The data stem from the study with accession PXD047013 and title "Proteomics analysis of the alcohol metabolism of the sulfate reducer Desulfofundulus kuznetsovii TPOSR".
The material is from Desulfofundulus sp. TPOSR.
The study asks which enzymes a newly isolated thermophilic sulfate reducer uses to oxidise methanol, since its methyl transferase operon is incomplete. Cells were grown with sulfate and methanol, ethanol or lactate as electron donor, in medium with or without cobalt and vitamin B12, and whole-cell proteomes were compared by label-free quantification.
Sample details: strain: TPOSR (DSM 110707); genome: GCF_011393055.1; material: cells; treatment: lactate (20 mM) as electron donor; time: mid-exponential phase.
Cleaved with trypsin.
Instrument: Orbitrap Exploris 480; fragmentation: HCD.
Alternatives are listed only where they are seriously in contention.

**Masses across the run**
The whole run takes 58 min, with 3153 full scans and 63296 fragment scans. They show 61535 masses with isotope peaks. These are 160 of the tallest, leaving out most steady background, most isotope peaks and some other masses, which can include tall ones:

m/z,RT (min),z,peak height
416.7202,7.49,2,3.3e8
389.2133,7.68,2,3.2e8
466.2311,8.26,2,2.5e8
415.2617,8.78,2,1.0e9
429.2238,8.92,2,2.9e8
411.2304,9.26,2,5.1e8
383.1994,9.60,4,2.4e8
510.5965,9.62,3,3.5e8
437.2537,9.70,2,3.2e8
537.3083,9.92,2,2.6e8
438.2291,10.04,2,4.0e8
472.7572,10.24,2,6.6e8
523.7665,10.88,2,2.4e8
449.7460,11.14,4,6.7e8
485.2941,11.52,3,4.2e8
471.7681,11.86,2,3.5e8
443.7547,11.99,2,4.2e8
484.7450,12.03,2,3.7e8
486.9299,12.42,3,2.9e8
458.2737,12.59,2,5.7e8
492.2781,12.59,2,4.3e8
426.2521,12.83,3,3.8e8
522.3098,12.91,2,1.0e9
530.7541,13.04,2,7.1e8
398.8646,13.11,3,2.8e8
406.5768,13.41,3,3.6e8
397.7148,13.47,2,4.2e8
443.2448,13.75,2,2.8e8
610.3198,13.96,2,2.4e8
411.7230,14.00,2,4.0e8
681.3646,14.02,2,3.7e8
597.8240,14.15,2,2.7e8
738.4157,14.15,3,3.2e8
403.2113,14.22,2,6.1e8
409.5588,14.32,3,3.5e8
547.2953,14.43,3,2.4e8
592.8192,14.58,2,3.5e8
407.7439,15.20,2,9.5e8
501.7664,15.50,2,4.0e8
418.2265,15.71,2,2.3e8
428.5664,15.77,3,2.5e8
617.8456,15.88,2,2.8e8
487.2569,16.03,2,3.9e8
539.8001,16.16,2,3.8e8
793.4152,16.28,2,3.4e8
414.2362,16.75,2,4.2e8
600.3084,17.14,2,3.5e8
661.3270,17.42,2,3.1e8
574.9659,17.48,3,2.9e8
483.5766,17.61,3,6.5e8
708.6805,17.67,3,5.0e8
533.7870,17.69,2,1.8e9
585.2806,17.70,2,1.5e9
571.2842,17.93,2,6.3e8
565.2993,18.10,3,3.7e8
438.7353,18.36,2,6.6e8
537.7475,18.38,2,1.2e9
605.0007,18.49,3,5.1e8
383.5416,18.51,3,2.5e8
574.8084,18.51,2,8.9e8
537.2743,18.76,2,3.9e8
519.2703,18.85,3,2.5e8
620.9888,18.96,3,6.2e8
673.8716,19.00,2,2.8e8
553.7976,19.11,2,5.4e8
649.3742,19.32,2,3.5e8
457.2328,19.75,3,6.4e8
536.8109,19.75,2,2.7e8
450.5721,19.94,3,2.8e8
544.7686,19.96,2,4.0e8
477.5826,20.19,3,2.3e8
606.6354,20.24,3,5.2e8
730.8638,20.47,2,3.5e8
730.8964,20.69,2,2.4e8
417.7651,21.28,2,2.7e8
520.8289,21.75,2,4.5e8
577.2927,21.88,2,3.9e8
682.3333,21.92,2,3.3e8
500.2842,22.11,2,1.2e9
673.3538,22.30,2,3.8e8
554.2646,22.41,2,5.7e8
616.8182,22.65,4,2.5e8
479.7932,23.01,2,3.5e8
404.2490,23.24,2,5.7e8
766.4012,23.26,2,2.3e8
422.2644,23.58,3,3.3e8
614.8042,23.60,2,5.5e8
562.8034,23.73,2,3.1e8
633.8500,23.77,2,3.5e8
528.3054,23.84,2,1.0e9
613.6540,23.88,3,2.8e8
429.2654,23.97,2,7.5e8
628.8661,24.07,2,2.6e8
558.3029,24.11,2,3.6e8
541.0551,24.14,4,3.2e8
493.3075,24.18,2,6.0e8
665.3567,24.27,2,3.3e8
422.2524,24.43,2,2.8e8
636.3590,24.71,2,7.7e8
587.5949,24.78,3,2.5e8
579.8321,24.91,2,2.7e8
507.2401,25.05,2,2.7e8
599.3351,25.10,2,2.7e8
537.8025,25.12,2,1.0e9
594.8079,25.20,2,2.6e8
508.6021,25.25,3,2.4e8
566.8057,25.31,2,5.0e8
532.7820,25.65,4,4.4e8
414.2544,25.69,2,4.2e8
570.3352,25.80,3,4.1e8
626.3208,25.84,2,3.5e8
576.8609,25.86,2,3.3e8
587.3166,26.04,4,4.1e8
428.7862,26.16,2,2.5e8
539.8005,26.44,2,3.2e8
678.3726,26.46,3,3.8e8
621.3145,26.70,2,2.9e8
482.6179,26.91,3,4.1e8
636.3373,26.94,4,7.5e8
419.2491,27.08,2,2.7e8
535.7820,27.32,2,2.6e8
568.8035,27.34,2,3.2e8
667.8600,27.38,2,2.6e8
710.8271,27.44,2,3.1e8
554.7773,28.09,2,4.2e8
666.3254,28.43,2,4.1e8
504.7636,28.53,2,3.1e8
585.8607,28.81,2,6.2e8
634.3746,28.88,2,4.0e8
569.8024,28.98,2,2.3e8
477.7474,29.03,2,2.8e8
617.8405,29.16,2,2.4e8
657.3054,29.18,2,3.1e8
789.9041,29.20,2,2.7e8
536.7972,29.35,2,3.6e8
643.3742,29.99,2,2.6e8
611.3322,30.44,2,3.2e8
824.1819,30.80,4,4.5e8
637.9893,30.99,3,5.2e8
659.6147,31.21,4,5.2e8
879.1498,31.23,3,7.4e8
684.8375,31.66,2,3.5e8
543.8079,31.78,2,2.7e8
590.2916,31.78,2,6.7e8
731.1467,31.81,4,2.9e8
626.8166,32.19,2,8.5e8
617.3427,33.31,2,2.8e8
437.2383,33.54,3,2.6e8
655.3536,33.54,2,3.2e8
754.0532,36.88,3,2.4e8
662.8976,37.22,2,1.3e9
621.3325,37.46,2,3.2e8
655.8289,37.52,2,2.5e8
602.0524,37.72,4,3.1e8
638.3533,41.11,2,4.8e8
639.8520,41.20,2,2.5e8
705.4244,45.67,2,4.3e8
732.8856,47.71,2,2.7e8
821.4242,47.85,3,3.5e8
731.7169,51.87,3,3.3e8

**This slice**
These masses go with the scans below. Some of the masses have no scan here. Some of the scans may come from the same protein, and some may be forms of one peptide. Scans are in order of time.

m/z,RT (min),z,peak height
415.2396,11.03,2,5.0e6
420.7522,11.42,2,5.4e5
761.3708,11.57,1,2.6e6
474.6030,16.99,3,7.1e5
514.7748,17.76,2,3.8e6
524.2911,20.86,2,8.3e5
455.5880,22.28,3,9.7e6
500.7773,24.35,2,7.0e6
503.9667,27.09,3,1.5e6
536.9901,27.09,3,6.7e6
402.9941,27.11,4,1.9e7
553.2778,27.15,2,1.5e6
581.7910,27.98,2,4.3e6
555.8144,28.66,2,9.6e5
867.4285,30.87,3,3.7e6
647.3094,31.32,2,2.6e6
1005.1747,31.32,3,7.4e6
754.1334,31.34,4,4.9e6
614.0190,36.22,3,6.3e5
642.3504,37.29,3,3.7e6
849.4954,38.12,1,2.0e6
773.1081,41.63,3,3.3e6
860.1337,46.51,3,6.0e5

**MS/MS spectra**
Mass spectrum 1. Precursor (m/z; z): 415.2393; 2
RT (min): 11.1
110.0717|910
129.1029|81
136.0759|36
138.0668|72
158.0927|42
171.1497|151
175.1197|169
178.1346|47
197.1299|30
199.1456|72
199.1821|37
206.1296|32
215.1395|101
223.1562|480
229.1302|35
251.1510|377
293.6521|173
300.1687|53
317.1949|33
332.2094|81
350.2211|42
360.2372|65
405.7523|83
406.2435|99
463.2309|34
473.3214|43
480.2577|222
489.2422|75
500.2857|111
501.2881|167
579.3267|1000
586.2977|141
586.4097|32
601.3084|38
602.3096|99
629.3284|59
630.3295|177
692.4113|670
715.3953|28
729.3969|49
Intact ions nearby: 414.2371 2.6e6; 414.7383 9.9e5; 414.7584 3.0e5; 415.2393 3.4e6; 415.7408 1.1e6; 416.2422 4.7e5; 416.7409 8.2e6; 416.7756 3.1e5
Ranking:
#1 HLVYAAR: 99%
What each peak is: 175.1197 [y1], 317.1949 [y3], 480.2577 [y4], 579.3267 [y5], 692.4113 [y6], 251.1510 [b2], 350.2211 [b3], 158.0927 [y1-NH3], 229.1302 [y2-NH3], 300.1687 [y3-NH3], 463.2309 [y4-NH3], 332.2094 [b3-H2O], 223.1562 [a2], 110.0717 [immonium H], 136.0759 [immonium Y]

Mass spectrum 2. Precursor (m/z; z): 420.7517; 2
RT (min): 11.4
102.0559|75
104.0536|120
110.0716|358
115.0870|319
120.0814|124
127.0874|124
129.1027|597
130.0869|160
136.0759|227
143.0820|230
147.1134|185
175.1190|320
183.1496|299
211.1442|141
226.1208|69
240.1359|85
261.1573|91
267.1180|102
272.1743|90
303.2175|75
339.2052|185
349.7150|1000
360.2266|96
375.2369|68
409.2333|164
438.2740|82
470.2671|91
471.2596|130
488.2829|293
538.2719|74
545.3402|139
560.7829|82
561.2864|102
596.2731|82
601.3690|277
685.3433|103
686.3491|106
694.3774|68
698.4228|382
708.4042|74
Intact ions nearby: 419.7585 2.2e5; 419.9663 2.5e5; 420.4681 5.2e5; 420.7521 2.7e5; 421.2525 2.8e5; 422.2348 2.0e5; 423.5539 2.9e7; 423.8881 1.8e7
Ranking:
#1 AAPIQVNK: 99%
What each peak is: 147.1134 [y1], 261.1573 [y2], 360.2266 [y3], 488.2829 [y4], 601.3690 [y5], 698.4228 [y6], 349.7150 [y6²⁺], 143.0820 [b2], 240.1359 [b3], 129.1027 [y1-H2O], 130.0869 [y1-NH3], 471.2596 [y4-NH3], 115.0870 [a2], 183.1496 [internal-PI-CO], 211.1442 [internal-PI], 339.2052 [internal-PIQ], 438.2740 [internal-PIQV]

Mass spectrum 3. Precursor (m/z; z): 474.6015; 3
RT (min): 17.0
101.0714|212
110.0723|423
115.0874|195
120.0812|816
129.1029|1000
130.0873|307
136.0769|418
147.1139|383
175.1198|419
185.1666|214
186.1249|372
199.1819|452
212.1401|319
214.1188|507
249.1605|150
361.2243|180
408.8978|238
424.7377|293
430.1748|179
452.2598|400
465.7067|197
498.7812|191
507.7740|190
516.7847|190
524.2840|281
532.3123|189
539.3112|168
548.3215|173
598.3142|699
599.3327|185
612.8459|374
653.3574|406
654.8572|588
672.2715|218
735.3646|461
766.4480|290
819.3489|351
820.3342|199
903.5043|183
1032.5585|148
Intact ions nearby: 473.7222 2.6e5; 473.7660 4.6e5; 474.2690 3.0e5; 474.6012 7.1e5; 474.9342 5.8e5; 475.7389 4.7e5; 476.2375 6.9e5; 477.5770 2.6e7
Ranking:
#1 ILYEHLYQSKK: 98%
What each peak is: 147.1139 [y1], 653.3574 [y5], 766.4480 [y6], 903.5043 [y7], 452.2598 [y7²⁺], 1032.5585 [y8], 516.7847 [y8²⁺], 598.3142 [y9²⁺], 654.8572 [y10²⁺], 129.1029 [y1-H2O], 130.0873 [y1-NH3], 507.7740 [y8-H2O²⁺], 199.1819 [a2], 430.1748 [internal-YEH], 101.0714 [immonium Q], 110.0723 [immonium H], 136.0769 [immonium Y]

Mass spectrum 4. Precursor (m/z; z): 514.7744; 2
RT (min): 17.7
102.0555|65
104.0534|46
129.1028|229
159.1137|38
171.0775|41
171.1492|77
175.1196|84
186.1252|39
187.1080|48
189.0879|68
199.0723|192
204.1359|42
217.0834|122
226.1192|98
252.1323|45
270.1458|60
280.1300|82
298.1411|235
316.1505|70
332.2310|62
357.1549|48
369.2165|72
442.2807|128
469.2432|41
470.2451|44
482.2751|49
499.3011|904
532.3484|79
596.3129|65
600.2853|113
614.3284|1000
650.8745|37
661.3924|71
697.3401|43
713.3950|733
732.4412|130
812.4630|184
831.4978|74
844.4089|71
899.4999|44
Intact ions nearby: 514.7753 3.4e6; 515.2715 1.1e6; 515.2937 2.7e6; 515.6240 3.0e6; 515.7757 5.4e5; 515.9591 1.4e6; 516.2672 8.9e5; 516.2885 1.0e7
Ranking:
#1 ESVVDGPGLR: 99%
What each peak is: 175.1196 [y1], 442.2807 [y4], 499.3011 [y5], 614.3284 [y6], 713.3950 [y7], 812.4630 [y8], 899.4999 [y9], 217.0834 [b2], 316.1505 [b3], 482.2751 [y5-NH3], 596.3129 [y6-H2O], 199.0723 [b2-H2O], 298.1411 [b3-H2O], 102.0555 [a1], 189.0879 [a2], 159.1137 [internal-SV-CO], 187.1080 [internal-SV]

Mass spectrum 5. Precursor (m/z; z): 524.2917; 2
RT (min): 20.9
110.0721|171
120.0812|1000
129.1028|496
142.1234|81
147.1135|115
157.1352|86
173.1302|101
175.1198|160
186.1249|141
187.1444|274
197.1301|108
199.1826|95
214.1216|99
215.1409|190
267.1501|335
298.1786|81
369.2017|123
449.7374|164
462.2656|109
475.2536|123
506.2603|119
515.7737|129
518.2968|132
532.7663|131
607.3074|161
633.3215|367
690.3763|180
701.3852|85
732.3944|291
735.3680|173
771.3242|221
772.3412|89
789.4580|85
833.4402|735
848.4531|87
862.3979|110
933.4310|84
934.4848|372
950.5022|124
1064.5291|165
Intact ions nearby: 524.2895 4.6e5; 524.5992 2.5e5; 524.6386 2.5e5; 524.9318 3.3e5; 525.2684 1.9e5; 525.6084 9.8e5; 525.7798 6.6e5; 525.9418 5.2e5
Ranking:
#1 ITTVDELTR: 98%
What each peak is: 175.1198 [y1], 518.2968 [y4], 633.3215 [y5], 732.3944 [y6], 833.4402 [y7], 934.4848 [y8], 215.1409 [b2], 197.1301 [b2-H2O], 298.1786 [b3-H2O], 187.1444 [a2], 515.7737 [precursor-NH3²⁺]

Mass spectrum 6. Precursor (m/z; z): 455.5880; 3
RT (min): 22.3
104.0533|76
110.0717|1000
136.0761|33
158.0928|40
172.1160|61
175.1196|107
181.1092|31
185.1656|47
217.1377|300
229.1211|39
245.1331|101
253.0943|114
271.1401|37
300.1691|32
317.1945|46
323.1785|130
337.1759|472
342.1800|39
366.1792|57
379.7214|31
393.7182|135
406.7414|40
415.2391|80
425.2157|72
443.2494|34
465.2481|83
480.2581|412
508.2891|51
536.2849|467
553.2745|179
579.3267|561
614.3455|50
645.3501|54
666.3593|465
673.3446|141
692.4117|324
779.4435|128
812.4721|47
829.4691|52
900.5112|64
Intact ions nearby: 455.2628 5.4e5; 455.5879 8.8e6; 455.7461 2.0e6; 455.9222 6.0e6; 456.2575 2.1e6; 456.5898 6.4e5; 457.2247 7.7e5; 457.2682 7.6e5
Relative to scan 1, the neutral mass is about 535.28 Da heavier. Shared peaks include that scan's y1, y3, y4, y5 and y6.
Ranking:
#1 HDLVAHLVYAAR: 99%
What each peak is: 175.1196 [y1], 317.1945 [y3], 480.2581 [y4], 579.3267 [y5], 692.4117 [y6], 829.4691 [y7], 415.2391 [y7²⁺], 900.5112 [y8], 614.3455 [y11²⁺], 253.0943 [b2], 366.1792 [b3], 465.2481 [b4], 536.2849 [b5], 673.3446 [b6], 337.1759 [b6²⁺], 393.7182 [b7²⁺], 443.2494 [b8²⁺], 158.0928 [y1-NH3], 300.1691 [y3-NH3], 508.2891 [a5], 645.3501 [a6], 229.1211 [internal-DL], 110.0717 [immonium H], 136.0761 [immonium Y]

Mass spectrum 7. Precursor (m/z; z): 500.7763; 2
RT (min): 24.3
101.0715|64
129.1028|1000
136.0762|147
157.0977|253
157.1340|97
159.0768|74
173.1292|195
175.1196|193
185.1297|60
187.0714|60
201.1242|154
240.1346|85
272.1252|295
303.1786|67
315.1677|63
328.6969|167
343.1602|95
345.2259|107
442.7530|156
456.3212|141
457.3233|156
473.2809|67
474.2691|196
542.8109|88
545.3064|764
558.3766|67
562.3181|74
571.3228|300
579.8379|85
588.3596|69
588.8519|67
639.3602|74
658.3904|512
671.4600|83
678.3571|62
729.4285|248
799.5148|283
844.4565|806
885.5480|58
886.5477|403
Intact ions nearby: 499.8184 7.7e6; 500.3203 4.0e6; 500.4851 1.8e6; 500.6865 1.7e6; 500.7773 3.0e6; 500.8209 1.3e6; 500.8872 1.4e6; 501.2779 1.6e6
Ranking: none found

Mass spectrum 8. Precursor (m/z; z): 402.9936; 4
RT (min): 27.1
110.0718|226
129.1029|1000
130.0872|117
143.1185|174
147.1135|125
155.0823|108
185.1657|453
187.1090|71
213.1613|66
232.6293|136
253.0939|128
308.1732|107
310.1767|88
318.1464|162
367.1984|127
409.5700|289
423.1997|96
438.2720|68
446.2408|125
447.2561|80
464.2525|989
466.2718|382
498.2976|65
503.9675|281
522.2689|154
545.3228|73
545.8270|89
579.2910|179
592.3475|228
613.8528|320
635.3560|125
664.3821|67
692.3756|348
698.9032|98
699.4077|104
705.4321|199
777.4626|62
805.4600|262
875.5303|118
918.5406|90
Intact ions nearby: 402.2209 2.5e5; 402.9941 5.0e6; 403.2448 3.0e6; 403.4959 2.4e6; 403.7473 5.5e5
Ranking:
#1 VLGLHDVGLLKPGYK: 99%
What each peak is: 147.1135 [y1], 310.1767 [y2], 367.1984 [y3], 464.2525 [y4], 232.6293 [y4²⁺], 592.3475 [y5], 705.4321 [y6], 875.5303 [y8], 438.2720 [y8²⁺], 545.3228 [y10²⁺], 613.8528 [y11²⁺], 409.5700 [y11³⁺], 698.9032 [y13²⁺], 466.2718 [y13³⁺], 503.9675 [y14³⁺], 213.1613 [b2], 635.3560 [b6], 129.1029 [y1-H2O], 130.0872 [y1-NH3], 446.2408 [y4-H2O], 185.1657 [a2], 155.0823 [internal-PG], 253.0939 [internal-HD], 308.1732 [internal-GLH], 318.1464 [internal-PGY], 423.1997 [internal-GLHD], 110.0718 [immonium H], 545.8270 [y10²⁺ 13C], 699.4077 [y13²⁺ 13C]

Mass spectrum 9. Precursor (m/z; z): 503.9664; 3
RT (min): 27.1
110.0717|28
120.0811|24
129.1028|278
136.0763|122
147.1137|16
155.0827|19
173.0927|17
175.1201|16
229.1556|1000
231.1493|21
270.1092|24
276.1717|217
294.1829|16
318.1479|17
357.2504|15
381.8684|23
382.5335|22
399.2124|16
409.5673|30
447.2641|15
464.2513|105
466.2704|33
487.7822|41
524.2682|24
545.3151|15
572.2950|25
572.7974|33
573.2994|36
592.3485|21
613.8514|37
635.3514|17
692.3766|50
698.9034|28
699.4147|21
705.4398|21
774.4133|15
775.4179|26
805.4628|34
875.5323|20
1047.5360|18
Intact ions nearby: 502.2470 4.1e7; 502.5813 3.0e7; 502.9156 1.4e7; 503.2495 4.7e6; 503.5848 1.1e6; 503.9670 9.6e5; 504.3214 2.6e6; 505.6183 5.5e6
Against scan 8, this peptide measures about 99.07 Da lighter. The two peak together, so the shorter may have broken off the longer in the ion source. The peaks in common include that scan's y5, y6, y8, y10²⁺, y11²⁺, y11³⁺, y13²⁺ and y13³⁺.
Ranking:
#1 LGLHDVGLLKPGYK: 99%
What each peak is: 147.1137 [y1], 464.2513 [y4], 592.3485 [y5], 705.4398 [y6], 875.5323 [y8], 545.3151 [y10²⁺], 613.8514 [y11²⁺], 409.5673 [y11³⁺], 447.2641 [y12³⁺], 698.9034 [y13²⁺], 466.2704 [y13³⁺], 635.3514 [b6], 692.3766 [b7], 805.4628 [b8], 129.1028 [y1-H2O], 318.1479 [internal-PGY], 110.0717 [immonium H], 136.0763 [immonium Y]

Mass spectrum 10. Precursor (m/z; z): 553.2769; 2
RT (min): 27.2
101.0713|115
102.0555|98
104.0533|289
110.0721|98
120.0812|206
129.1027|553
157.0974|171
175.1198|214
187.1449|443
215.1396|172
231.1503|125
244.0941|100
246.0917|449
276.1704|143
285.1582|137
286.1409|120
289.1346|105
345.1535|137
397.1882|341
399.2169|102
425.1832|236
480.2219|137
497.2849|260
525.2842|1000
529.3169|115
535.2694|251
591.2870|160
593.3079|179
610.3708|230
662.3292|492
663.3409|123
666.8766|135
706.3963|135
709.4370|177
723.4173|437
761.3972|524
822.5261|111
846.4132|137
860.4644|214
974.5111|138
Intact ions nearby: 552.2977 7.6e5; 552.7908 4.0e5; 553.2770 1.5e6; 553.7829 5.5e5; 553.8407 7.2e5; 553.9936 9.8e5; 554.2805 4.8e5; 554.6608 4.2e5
Ranking:
#1 MNVVAWETR: 99%
What each peak is: 175.1198 [y1], 276.1704 [y2], 591.2870 [y4], 662.3292 [y5], 761.3972 [y6], 860.4644 [y7], 974.5111 [y8], 246.0917 [b2], 102.0555 [immonium E], 104.0533 [immonium M]

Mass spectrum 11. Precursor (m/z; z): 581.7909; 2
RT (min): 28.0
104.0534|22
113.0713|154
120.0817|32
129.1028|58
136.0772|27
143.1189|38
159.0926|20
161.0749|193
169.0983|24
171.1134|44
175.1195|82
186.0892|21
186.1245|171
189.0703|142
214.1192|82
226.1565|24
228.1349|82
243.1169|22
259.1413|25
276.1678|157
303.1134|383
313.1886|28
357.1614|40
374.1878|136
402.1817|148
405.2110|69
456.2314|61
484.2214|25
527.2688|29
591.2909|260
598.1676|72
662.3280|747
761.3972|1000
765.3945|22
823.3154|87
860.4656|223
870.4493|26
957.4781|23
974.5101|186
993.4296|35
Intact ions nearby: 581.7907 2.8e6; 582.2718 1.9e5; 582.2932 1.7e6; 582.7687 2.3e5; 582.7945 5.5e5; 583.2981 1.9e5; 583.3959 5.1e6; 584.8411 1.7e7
Relative to scan 10, this peptide measures about 57.03 Da heavier. The peaks in common include that scan's y1, y2, y4, y5, y6, y7 and y8. Moved by the same mass: that scan's b2 to 303.1134 (b3 here).
Ranking:
#1 GMNVVAWETR: 99%
What each peak is: 175.1195 [y1], 276.1678 [y2], 405.2110 [y3], 591.2909 [y4], 662.3280 [y5], 761.3972 [y6], 860.4656 [y7], 974.5101 [y8], 189.0703 [b2], 303.1134 [b3], 402.1817 [b4], 259.1413 [y2-NH3], 957.4781 [y8-NH3], 484.2214 [b5-NH3], 161.0749 [a2], 374.1878 [a4], 143.1189 [internal-VA-CO], 171.1134 [internal-VA], 186.1245 [internal-NV-CO], 214.1192 [internal-NV], 313.1886 [internal-NVV], 104.0534 [immonium M], 159.0926 [immonium W]

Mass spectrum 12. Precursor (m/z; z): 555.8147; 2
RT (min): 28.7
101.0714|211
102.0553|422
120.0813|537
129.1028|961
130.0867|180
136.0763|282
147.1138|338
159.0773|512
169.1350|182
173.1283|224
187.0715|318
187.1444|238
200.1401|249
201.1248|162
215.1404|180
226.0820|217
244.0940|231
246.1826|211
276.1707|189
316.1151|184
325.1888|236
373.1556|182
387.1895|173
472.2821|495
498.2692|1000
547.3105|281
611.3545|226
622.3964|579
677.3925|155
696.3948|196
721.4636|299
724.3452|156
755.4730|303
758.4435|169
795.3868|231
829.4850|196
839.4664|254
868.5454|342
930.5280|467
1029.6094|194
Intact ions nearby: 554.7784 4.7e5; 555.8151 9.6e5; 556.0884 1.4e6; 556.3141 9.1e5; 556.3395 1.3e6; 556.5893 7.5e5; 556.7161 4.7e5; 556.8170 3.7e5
Ranking:
#1 TGLDLIPPER: 99%
What each peak is: 498.2692 [y4], 611.3545 [y5], 839.4664 [y7], 159.0773 [b2], 387.1895 [b4], 102.0553 [immonium E]

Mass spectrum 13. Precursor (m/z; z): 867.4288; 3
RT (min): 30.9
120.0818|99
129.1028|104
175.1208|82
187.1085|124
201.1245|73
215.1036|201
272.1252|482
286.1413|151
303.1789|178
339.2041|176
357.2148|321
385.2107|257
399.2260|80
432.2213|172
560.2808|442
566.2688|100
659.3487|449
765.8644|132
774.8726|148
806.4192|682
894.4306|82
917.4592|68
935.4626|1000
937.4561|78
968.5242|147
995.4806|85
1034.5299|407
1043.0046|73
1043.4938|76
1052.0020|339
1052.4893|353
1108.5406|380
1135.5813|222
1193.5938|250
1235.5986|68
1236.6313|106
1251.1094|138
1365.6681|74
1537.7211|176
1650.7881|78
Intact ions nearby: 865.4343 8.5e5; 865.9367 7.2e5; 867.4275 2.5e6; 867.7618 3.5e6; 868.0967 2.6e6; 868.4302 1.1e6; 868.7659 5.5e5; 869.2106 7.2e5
Ranking:
#1 VDGLINNSHLGDETTVEFVQEGAR: 99%
What each peak is: 175.1208 [y1], 303.1789 [y3], 432.2213 [y4], 560.2808 [y5], 659.3487 [y6], 806.4192 [y7], 935.4626 [y8], 1034.5299 [y9], 1135.5813 [y10], 1236.6313 [y11], 1365.6681 [y12], 1537.7211 [y14], 1650.7881 [y15], 894.4306 [y16²⁺], 1052.0020 [y19²⁺], 1108.5406 [y20²⁺], 1193.5938 [y22²⁺], 1251.1094 [y23²⁺], 215.1036 [b2], 272.1252 [b3], 385.2107 [b4], 1235.5986 [b12], 917.4592 [y8-H2O], 1043.4938 [y19-NH3²⁺], 774.8726 [b15-H2O²⁺], 187.1085 [a2], 357.2148 [a4], 201.1245 [internal-TV], 286.1413 [internal-DGL], 399.2260 [internal-DGLI], 120.0818 [immonium F]

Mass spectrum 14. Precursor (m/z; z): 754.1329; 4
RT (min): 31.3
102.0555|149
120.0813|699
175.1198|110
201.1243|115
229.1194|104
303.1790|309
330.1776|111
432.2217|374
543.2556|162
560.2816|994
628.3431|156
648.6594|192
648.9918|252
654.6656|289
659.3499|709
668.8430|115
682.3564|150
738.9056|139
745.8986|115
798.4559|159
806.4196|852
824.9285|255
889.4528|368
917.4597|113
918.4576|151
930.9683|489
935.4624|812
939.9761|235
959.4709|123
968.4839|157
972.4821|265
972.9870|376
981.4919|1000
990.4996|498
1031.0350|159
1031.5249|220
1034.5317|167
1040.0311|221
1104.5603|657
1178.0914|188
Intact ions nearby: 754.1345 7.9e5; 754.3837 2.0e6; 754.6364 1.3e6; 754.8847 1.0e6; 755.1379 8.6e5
Compared with scan 13, this peptide measures about 413.24 Da heavier. Recurring here: scan 13's y1, y3, y4, y5, y6, y7, y8 and y9. Shifted by that mass: that scan's b2 to 628.3431 (b6 here), b4 to 798.4559 (b8 here).
Ranking:
#1 SLGRVDGLINNSHLGDETTVEFVQEGAR: 99%
What each peak is: 175.1198 [y1], 303.1790 [y3], 432.2217 [y4], 560.2816 [y5], 659.3499 [y6], 330.1776 [y6²⁺], 806.4196 [y7], 935.4624 [y8], 1034.5317 [y9], 201.1243 [b2], 628.3431 [b6], 798.4559 [b8], 682.3564 [b13²⁺], 738.9056 [b14²⁺], 824.9285 [b16²⁺], 889.4528 [b17²⁺], 939.9761 [b18²⁺], 990.4996 [b19²⁺], 1040.0311 [b20²⁺], 1104.5603 [b21²⁺], 1178.0914 [b22²⁺], 543.2556 [y5-NH3], 917.4597 [y8-H2O], 930.9683 [b18-H2O²⁺], 981.4919 [b19-H2O²⁺], 1031.0350 [b20-H2O²⁺], 1031.5249 [b20-NH3²⁺], 229.1194 [internal-VE], 102.0555 [immonium E], 120.0813 [immonium F]

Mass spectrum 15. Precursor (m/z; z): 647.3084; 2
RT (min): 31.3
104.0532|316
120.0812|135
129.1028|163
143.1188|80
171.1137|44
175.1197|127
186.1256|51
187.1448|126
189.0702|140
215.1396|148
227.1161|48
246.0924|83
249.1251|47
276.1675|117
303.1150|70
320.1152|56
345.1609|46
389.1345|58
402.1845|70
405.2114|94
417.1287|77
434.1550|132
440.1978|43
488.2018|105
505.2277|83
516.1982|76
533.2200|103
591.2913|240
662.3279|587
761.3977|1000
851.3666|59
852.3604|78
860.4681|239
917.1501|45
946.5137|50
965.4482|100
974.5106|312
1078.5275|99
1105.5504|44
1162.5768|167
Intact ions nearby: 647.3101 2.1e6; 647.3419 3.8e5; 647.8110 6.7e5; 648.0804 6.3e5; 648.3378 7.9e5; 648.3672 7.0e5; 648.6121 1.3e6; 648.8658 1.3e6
Compared with scan 11, the neutral mass is about 131.04 Da heavier. Recurring here: that scan's y1, y2, y3, y4, y5, y6, y7 and y8. Moved by the same mass: scan 11's b3 to 434.1550 (b4 here), b4 to 533.2200 (b5 here).
Ranking:
#1 MGMNVVAWETR: 99%
What each peak is: 175.1197 [y1], 276.1675 [y2], 405.2114 [y3], 591.2913 [y4], 662.3279 [y5], 761.3977 [y6], 860.4681 [y7], 974.5106 [y8], 1105.5504 [y9], 1162.5768 [y10], 189.0702 [b2], 320.1152 [b3], 434.1550 [b4], 533.2200 [b5], 417.1287 [b4-NH3], 516.1982 [b5-NH3], 505.2277 [a5], 143.1188 [internal-VA-CO], 171.1137 [internal-VA], 246.0924 [internal-MN], 303.1150 [internal-GMN], 345.1609 [internal-MNV], 402.1845 [internal-GMNV], 104.0532 [immonium M]

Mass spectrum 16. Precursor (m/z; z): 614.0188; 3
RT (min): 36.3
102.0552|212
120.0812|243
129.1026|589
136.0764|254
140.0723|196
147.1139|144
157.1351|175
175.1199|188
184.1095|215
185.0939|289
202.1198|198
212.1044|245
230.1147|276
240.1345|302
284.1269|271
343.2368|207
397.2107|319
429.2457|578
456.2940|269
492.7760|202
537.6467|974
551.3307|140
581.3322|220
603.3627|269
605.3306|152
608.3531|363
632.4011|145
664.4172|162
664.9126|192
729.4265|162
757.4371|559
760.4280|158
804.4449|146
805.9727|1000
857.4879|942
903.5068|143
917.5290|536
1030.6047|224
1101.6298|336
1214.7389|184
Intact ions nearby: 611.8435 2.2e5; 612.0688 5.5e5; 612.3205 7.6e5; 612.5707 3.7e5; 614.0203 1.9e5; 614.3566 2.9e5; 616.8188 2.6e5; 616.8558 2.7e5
Ranking:
#1 QTPGEILAIGEKFPLAR: 99%
What each peak is: 175.1199 [y1], 456.2940 [y4], 603.3627 [y5], 917.5290 [y8], 1030.6047 [y9], 1101.6298 [y10], 551.3307 [y10²⁺], 1214.7389 [y11], 664.4172 [y12²⁺], 757.4371 [y14²⁺], 805.9727 [y15²⁺], 537.6467 [y15³⁺], 230.1147 [b2], 212.1044 [b2-H2O], 202.1198 [a2], 608.3531 [precursor-NH3³⁺], 284.1269 [internal-PGE], 397.2107 [internal-PGEI], 581.3322 [internal-PGEILA], 102.0552 [immonium E], 120.0812 [immonium F], 664.9126 [y12²⁺ 13C]

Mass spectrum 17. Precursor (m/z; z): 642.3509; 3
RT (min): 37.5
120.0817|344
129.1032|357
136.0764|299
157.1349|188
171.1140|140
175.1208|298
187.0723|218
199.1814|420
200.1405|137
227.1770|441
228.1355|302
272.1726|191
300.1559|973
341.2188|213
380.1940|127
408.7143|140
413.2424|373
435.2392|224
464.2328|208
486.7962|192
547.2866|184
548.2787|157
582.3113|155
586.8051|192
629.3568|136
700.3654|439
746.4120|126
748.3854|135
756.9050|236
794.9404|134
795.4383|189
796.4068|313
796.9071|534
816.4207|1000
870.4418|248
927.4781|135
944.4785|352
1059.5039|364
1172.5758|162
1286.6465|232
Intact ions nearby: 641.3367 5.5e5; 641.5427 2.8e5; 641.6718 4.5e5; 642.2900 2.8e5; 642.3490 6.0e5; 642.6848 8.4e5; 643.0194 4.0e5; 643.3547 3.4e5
Ranking:
#1 ADIILINLDQPHFYPR: 99%
What each peak is: 175.1208 [y1], 272.1726 [y2], 435.2392 [y3], 582.3113 [y4], 816.4207 [y6], 408.7143 [y6²⁺], 944.4785 [y7], 1059.5039 [y8], 1172.5758 [y9], 586.8051 [y9²⁺], 1286.6465 [y10], 700.3654 [y11²⁺], 756.9050 [y12²⁺], 187.0723 [b2], 300.1559 [b3], 413.2424 [b4], 464.2328 [y7-NH3²⁺], 748.3854 [y12-NH3²⁺], 199.1814 [internal-II-CO], 200.1405 [internal-IN-CO], 227.1770 [internal-II], 228.1355 [internal-IN], 341.2188 [internal-LIN], 120.0817 [immonium F], 136.0764 [immonium Y]

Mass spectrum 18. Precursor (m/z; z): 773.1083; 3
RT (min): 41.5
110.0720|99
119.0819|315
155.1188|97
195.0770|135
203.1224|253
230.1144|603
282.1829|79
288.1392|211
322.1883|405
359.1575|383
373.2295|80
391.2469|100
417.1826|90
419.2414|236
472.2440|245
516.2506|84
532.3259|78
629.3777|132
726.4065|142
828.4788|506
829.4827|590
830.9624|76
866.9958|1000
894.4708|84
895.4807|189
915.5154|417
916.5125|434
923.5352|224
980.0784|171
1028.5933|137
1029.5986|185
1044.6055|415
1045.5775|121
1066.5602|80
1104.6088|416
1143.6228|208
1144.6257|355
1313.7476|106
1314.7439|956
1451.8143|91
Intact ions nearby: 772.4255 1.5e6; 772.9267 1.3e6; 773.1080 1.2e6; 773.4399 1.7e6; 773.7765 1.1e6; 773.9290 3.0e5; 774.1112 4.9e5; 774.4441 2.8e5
Ranking:
#1 TQELIPLAHPIPLTSVAVDFR: 90%
What each peak is: 322.1883 [y2], 894.4708 [y8], 1104.6088 [y10], 1314.7439 [y12], 1451.8143 [y13], 726.4065 [y13²⁺], 866.9958 [y16²⁺], 923.5352 [y17²⁺], 980.0784 [y18²⁺], 1044.6055 [y19²⁺], 230.1144 [b2], 359.1575 [b3], 472.2440 [b4], 282.1829 [internal-PLA], 419.2414 [internal-PLAH], 629.3777 [internal-PLAHPI], 110.0720 [immonium H]
Probably co-isolated: VMGLDLSPAMVAIAR/2 at m/z 772.42, with 288.1392 [b3], 516.2506 [b5], 828.4788 [y8], 915.5154 [y9], 1028.5933 [y10], 1143.6228 [y11]

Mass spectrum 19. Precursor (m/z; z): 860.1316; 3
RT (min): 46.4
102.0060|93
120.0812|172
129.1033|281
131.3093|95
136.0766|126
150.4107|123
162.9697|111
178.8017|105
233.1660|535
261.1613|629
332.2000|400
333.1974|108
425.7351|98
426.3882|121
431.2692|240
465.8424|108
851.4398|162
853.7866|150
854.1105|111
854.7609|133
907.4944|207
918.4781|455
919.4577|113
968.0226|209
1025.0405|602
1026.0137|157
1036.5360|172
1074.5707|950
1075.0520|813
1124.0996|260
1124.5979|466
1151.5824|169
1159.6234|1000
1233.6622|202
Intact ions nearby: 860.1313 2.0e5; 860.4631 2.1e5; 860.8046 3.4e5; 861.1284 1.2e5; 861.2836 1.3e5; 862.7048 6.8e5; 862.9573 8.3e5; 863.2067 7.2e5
Ranking:
#1 IFAVVNVGRPMTGTVEEIVEYVR: 90%
What each peak is: 907.4944 [y7], 1036.5360 [y8], 918.4781 [y16²⁺], 968.0226 [y17²⁺], 1025.0405 [y18²⁺], 1074.5707 [y19²⁺], 1124.0996 [y20²⁺], 1159.6234 [y21²⁺], 261.1613 [b2], 332.2000 [b3], 431.2692 [b4], 233.1660 [a2], 120.0812 [immonium F], 136.0766 [immonium Y], 1124.5979 [y20²⁺ 13C]

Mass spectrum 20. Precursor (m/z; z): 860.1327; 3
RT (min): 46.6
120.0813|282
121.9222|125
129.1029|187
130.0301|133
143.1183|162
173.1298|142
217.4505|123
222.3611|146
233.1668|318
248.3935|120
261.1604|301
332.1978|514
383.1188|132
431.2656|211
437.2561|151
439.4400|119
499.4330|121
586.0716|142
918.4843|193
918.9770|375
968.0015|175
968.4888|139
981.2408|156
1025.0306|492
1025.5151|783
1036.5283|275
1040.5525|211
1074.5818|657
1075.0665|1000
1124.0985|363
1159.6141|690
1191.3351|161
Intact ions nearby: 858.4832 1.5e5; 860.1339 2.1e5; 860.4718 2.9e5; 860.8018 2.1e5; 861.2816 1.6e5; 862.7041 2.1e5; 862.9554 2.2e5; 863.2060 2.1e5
Same precursor as scan 19 and at about the same time. Recurring here: that scan's b3, b4, y8, y16²⁺, y17²⁺, y18²⁺, y20²⁺ and y21²⁺.
Ranking:
#1 IFAVVNVGRPMTGTVEEIVEYVR: 90%
What each peak is: 437.2561 [y3], 1036.5283 [y8], 918.4843 [y16²⁺], 968.0015 [y17²⁺], 1025.0306 [y18²⁺], 1124.0985 [y20²⁺], 1159.6141 [y21²⁺], 261.1604 [b2], 332.1978 [b3], 431.2656 [b4], 233.1668 [a2], 120.0813 [immonium F]

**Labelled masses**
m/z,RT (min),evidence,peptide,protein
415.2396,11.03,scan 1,HLVYAAR,mtaD
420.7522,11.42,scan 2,AAPIQVNK,dinG
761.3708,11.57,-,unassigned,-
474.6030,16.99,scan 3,ILYEHLYQSKK,dinG
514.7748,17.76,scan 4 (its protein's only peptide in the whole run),ESVVDGPGLR,nrdG (rests on one peptide)
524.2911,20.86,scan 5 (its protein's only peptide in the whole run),ITTVDELTR,"L-lysine 2,3-aminomutase (A0A1M6M823) (rests on one peptide)"
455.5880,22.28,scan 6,HDLVAHLVYAAR,mtaD
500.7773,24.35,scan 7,unassigned,-
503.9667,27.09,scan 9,LGLHDVGLLKPGYK,mtaD
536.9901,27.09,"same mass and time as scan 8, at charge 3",VLGLHDVGLLKPGYK,mtaD
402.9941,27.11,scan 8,VLGLHDVGLLKPGYK,mtaD
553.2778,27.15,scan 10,MNVVAWETR,ATP synthase (A0A1M6HU19)
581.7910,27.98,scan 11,GMNVVAWETR,ATP synthase (A0A1M6HU19)
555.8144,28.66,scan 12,TGLDLIPPER,dinG
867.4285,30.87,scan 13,VDGLINNSHLGDETTVEFVQEGAR,ATP synthase (A0A1M6HU19)
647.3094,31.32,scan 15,MGMNVVAWETR,ATP synthase (A0A1M6HU19)
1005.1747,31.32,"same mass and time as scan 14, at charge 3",SLGRVDGLINNSHLGDETTVEFVQEGAR,ATP synthase (A0A1M6HU19)
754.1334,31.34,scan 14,SLGRVDGLINNSHLGDETTVEFVQEGAR,ATP synthase (A0A1M6HU19)
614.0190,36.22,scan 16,QTPGEILAIGEKFPLAR,DUF763 domain-containing protein (A0A1M6G6A5)
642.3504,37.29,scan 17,ADIILINLDQPHFYPR,mtaD
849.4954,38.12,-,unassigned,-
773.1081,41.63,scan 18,TQELIPLAHPIPLTSVAVDFR,moaC
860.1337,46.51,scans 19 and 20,IFAVVNVGRPMTGTVEEIVEYVR,ATP synthase (A0A1M6HU19)

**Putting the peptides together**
- Scans 1, 6, 8, 9 and 17: 5 peptides of 5-methylthioadenosine/S-adenosylhomocysteine deaminase (mtaD, A0A1M6EJ89, Desulfofundulus thermosubterraneus). These scans cover residues 347-389 of its 433 residues.
- Scans 2, 3 and 12: 3 peptides of 3'-5' exonuclease DinG (dinG, A0A1M6DII0, Desulfofundulus thermosubterraneus). These scans cover residues 650-668 and 690-699 of its 957 residues.
- Scans 10, 11, 13, 14, 15, 19 and 20: 6 peptides of ATP synthase (SAMN02745219_02099, A0A1M6HU19, Desulfofundulus thermosubterraneus). These scans cover residues 65-75 and 129-179 of its 227 residues.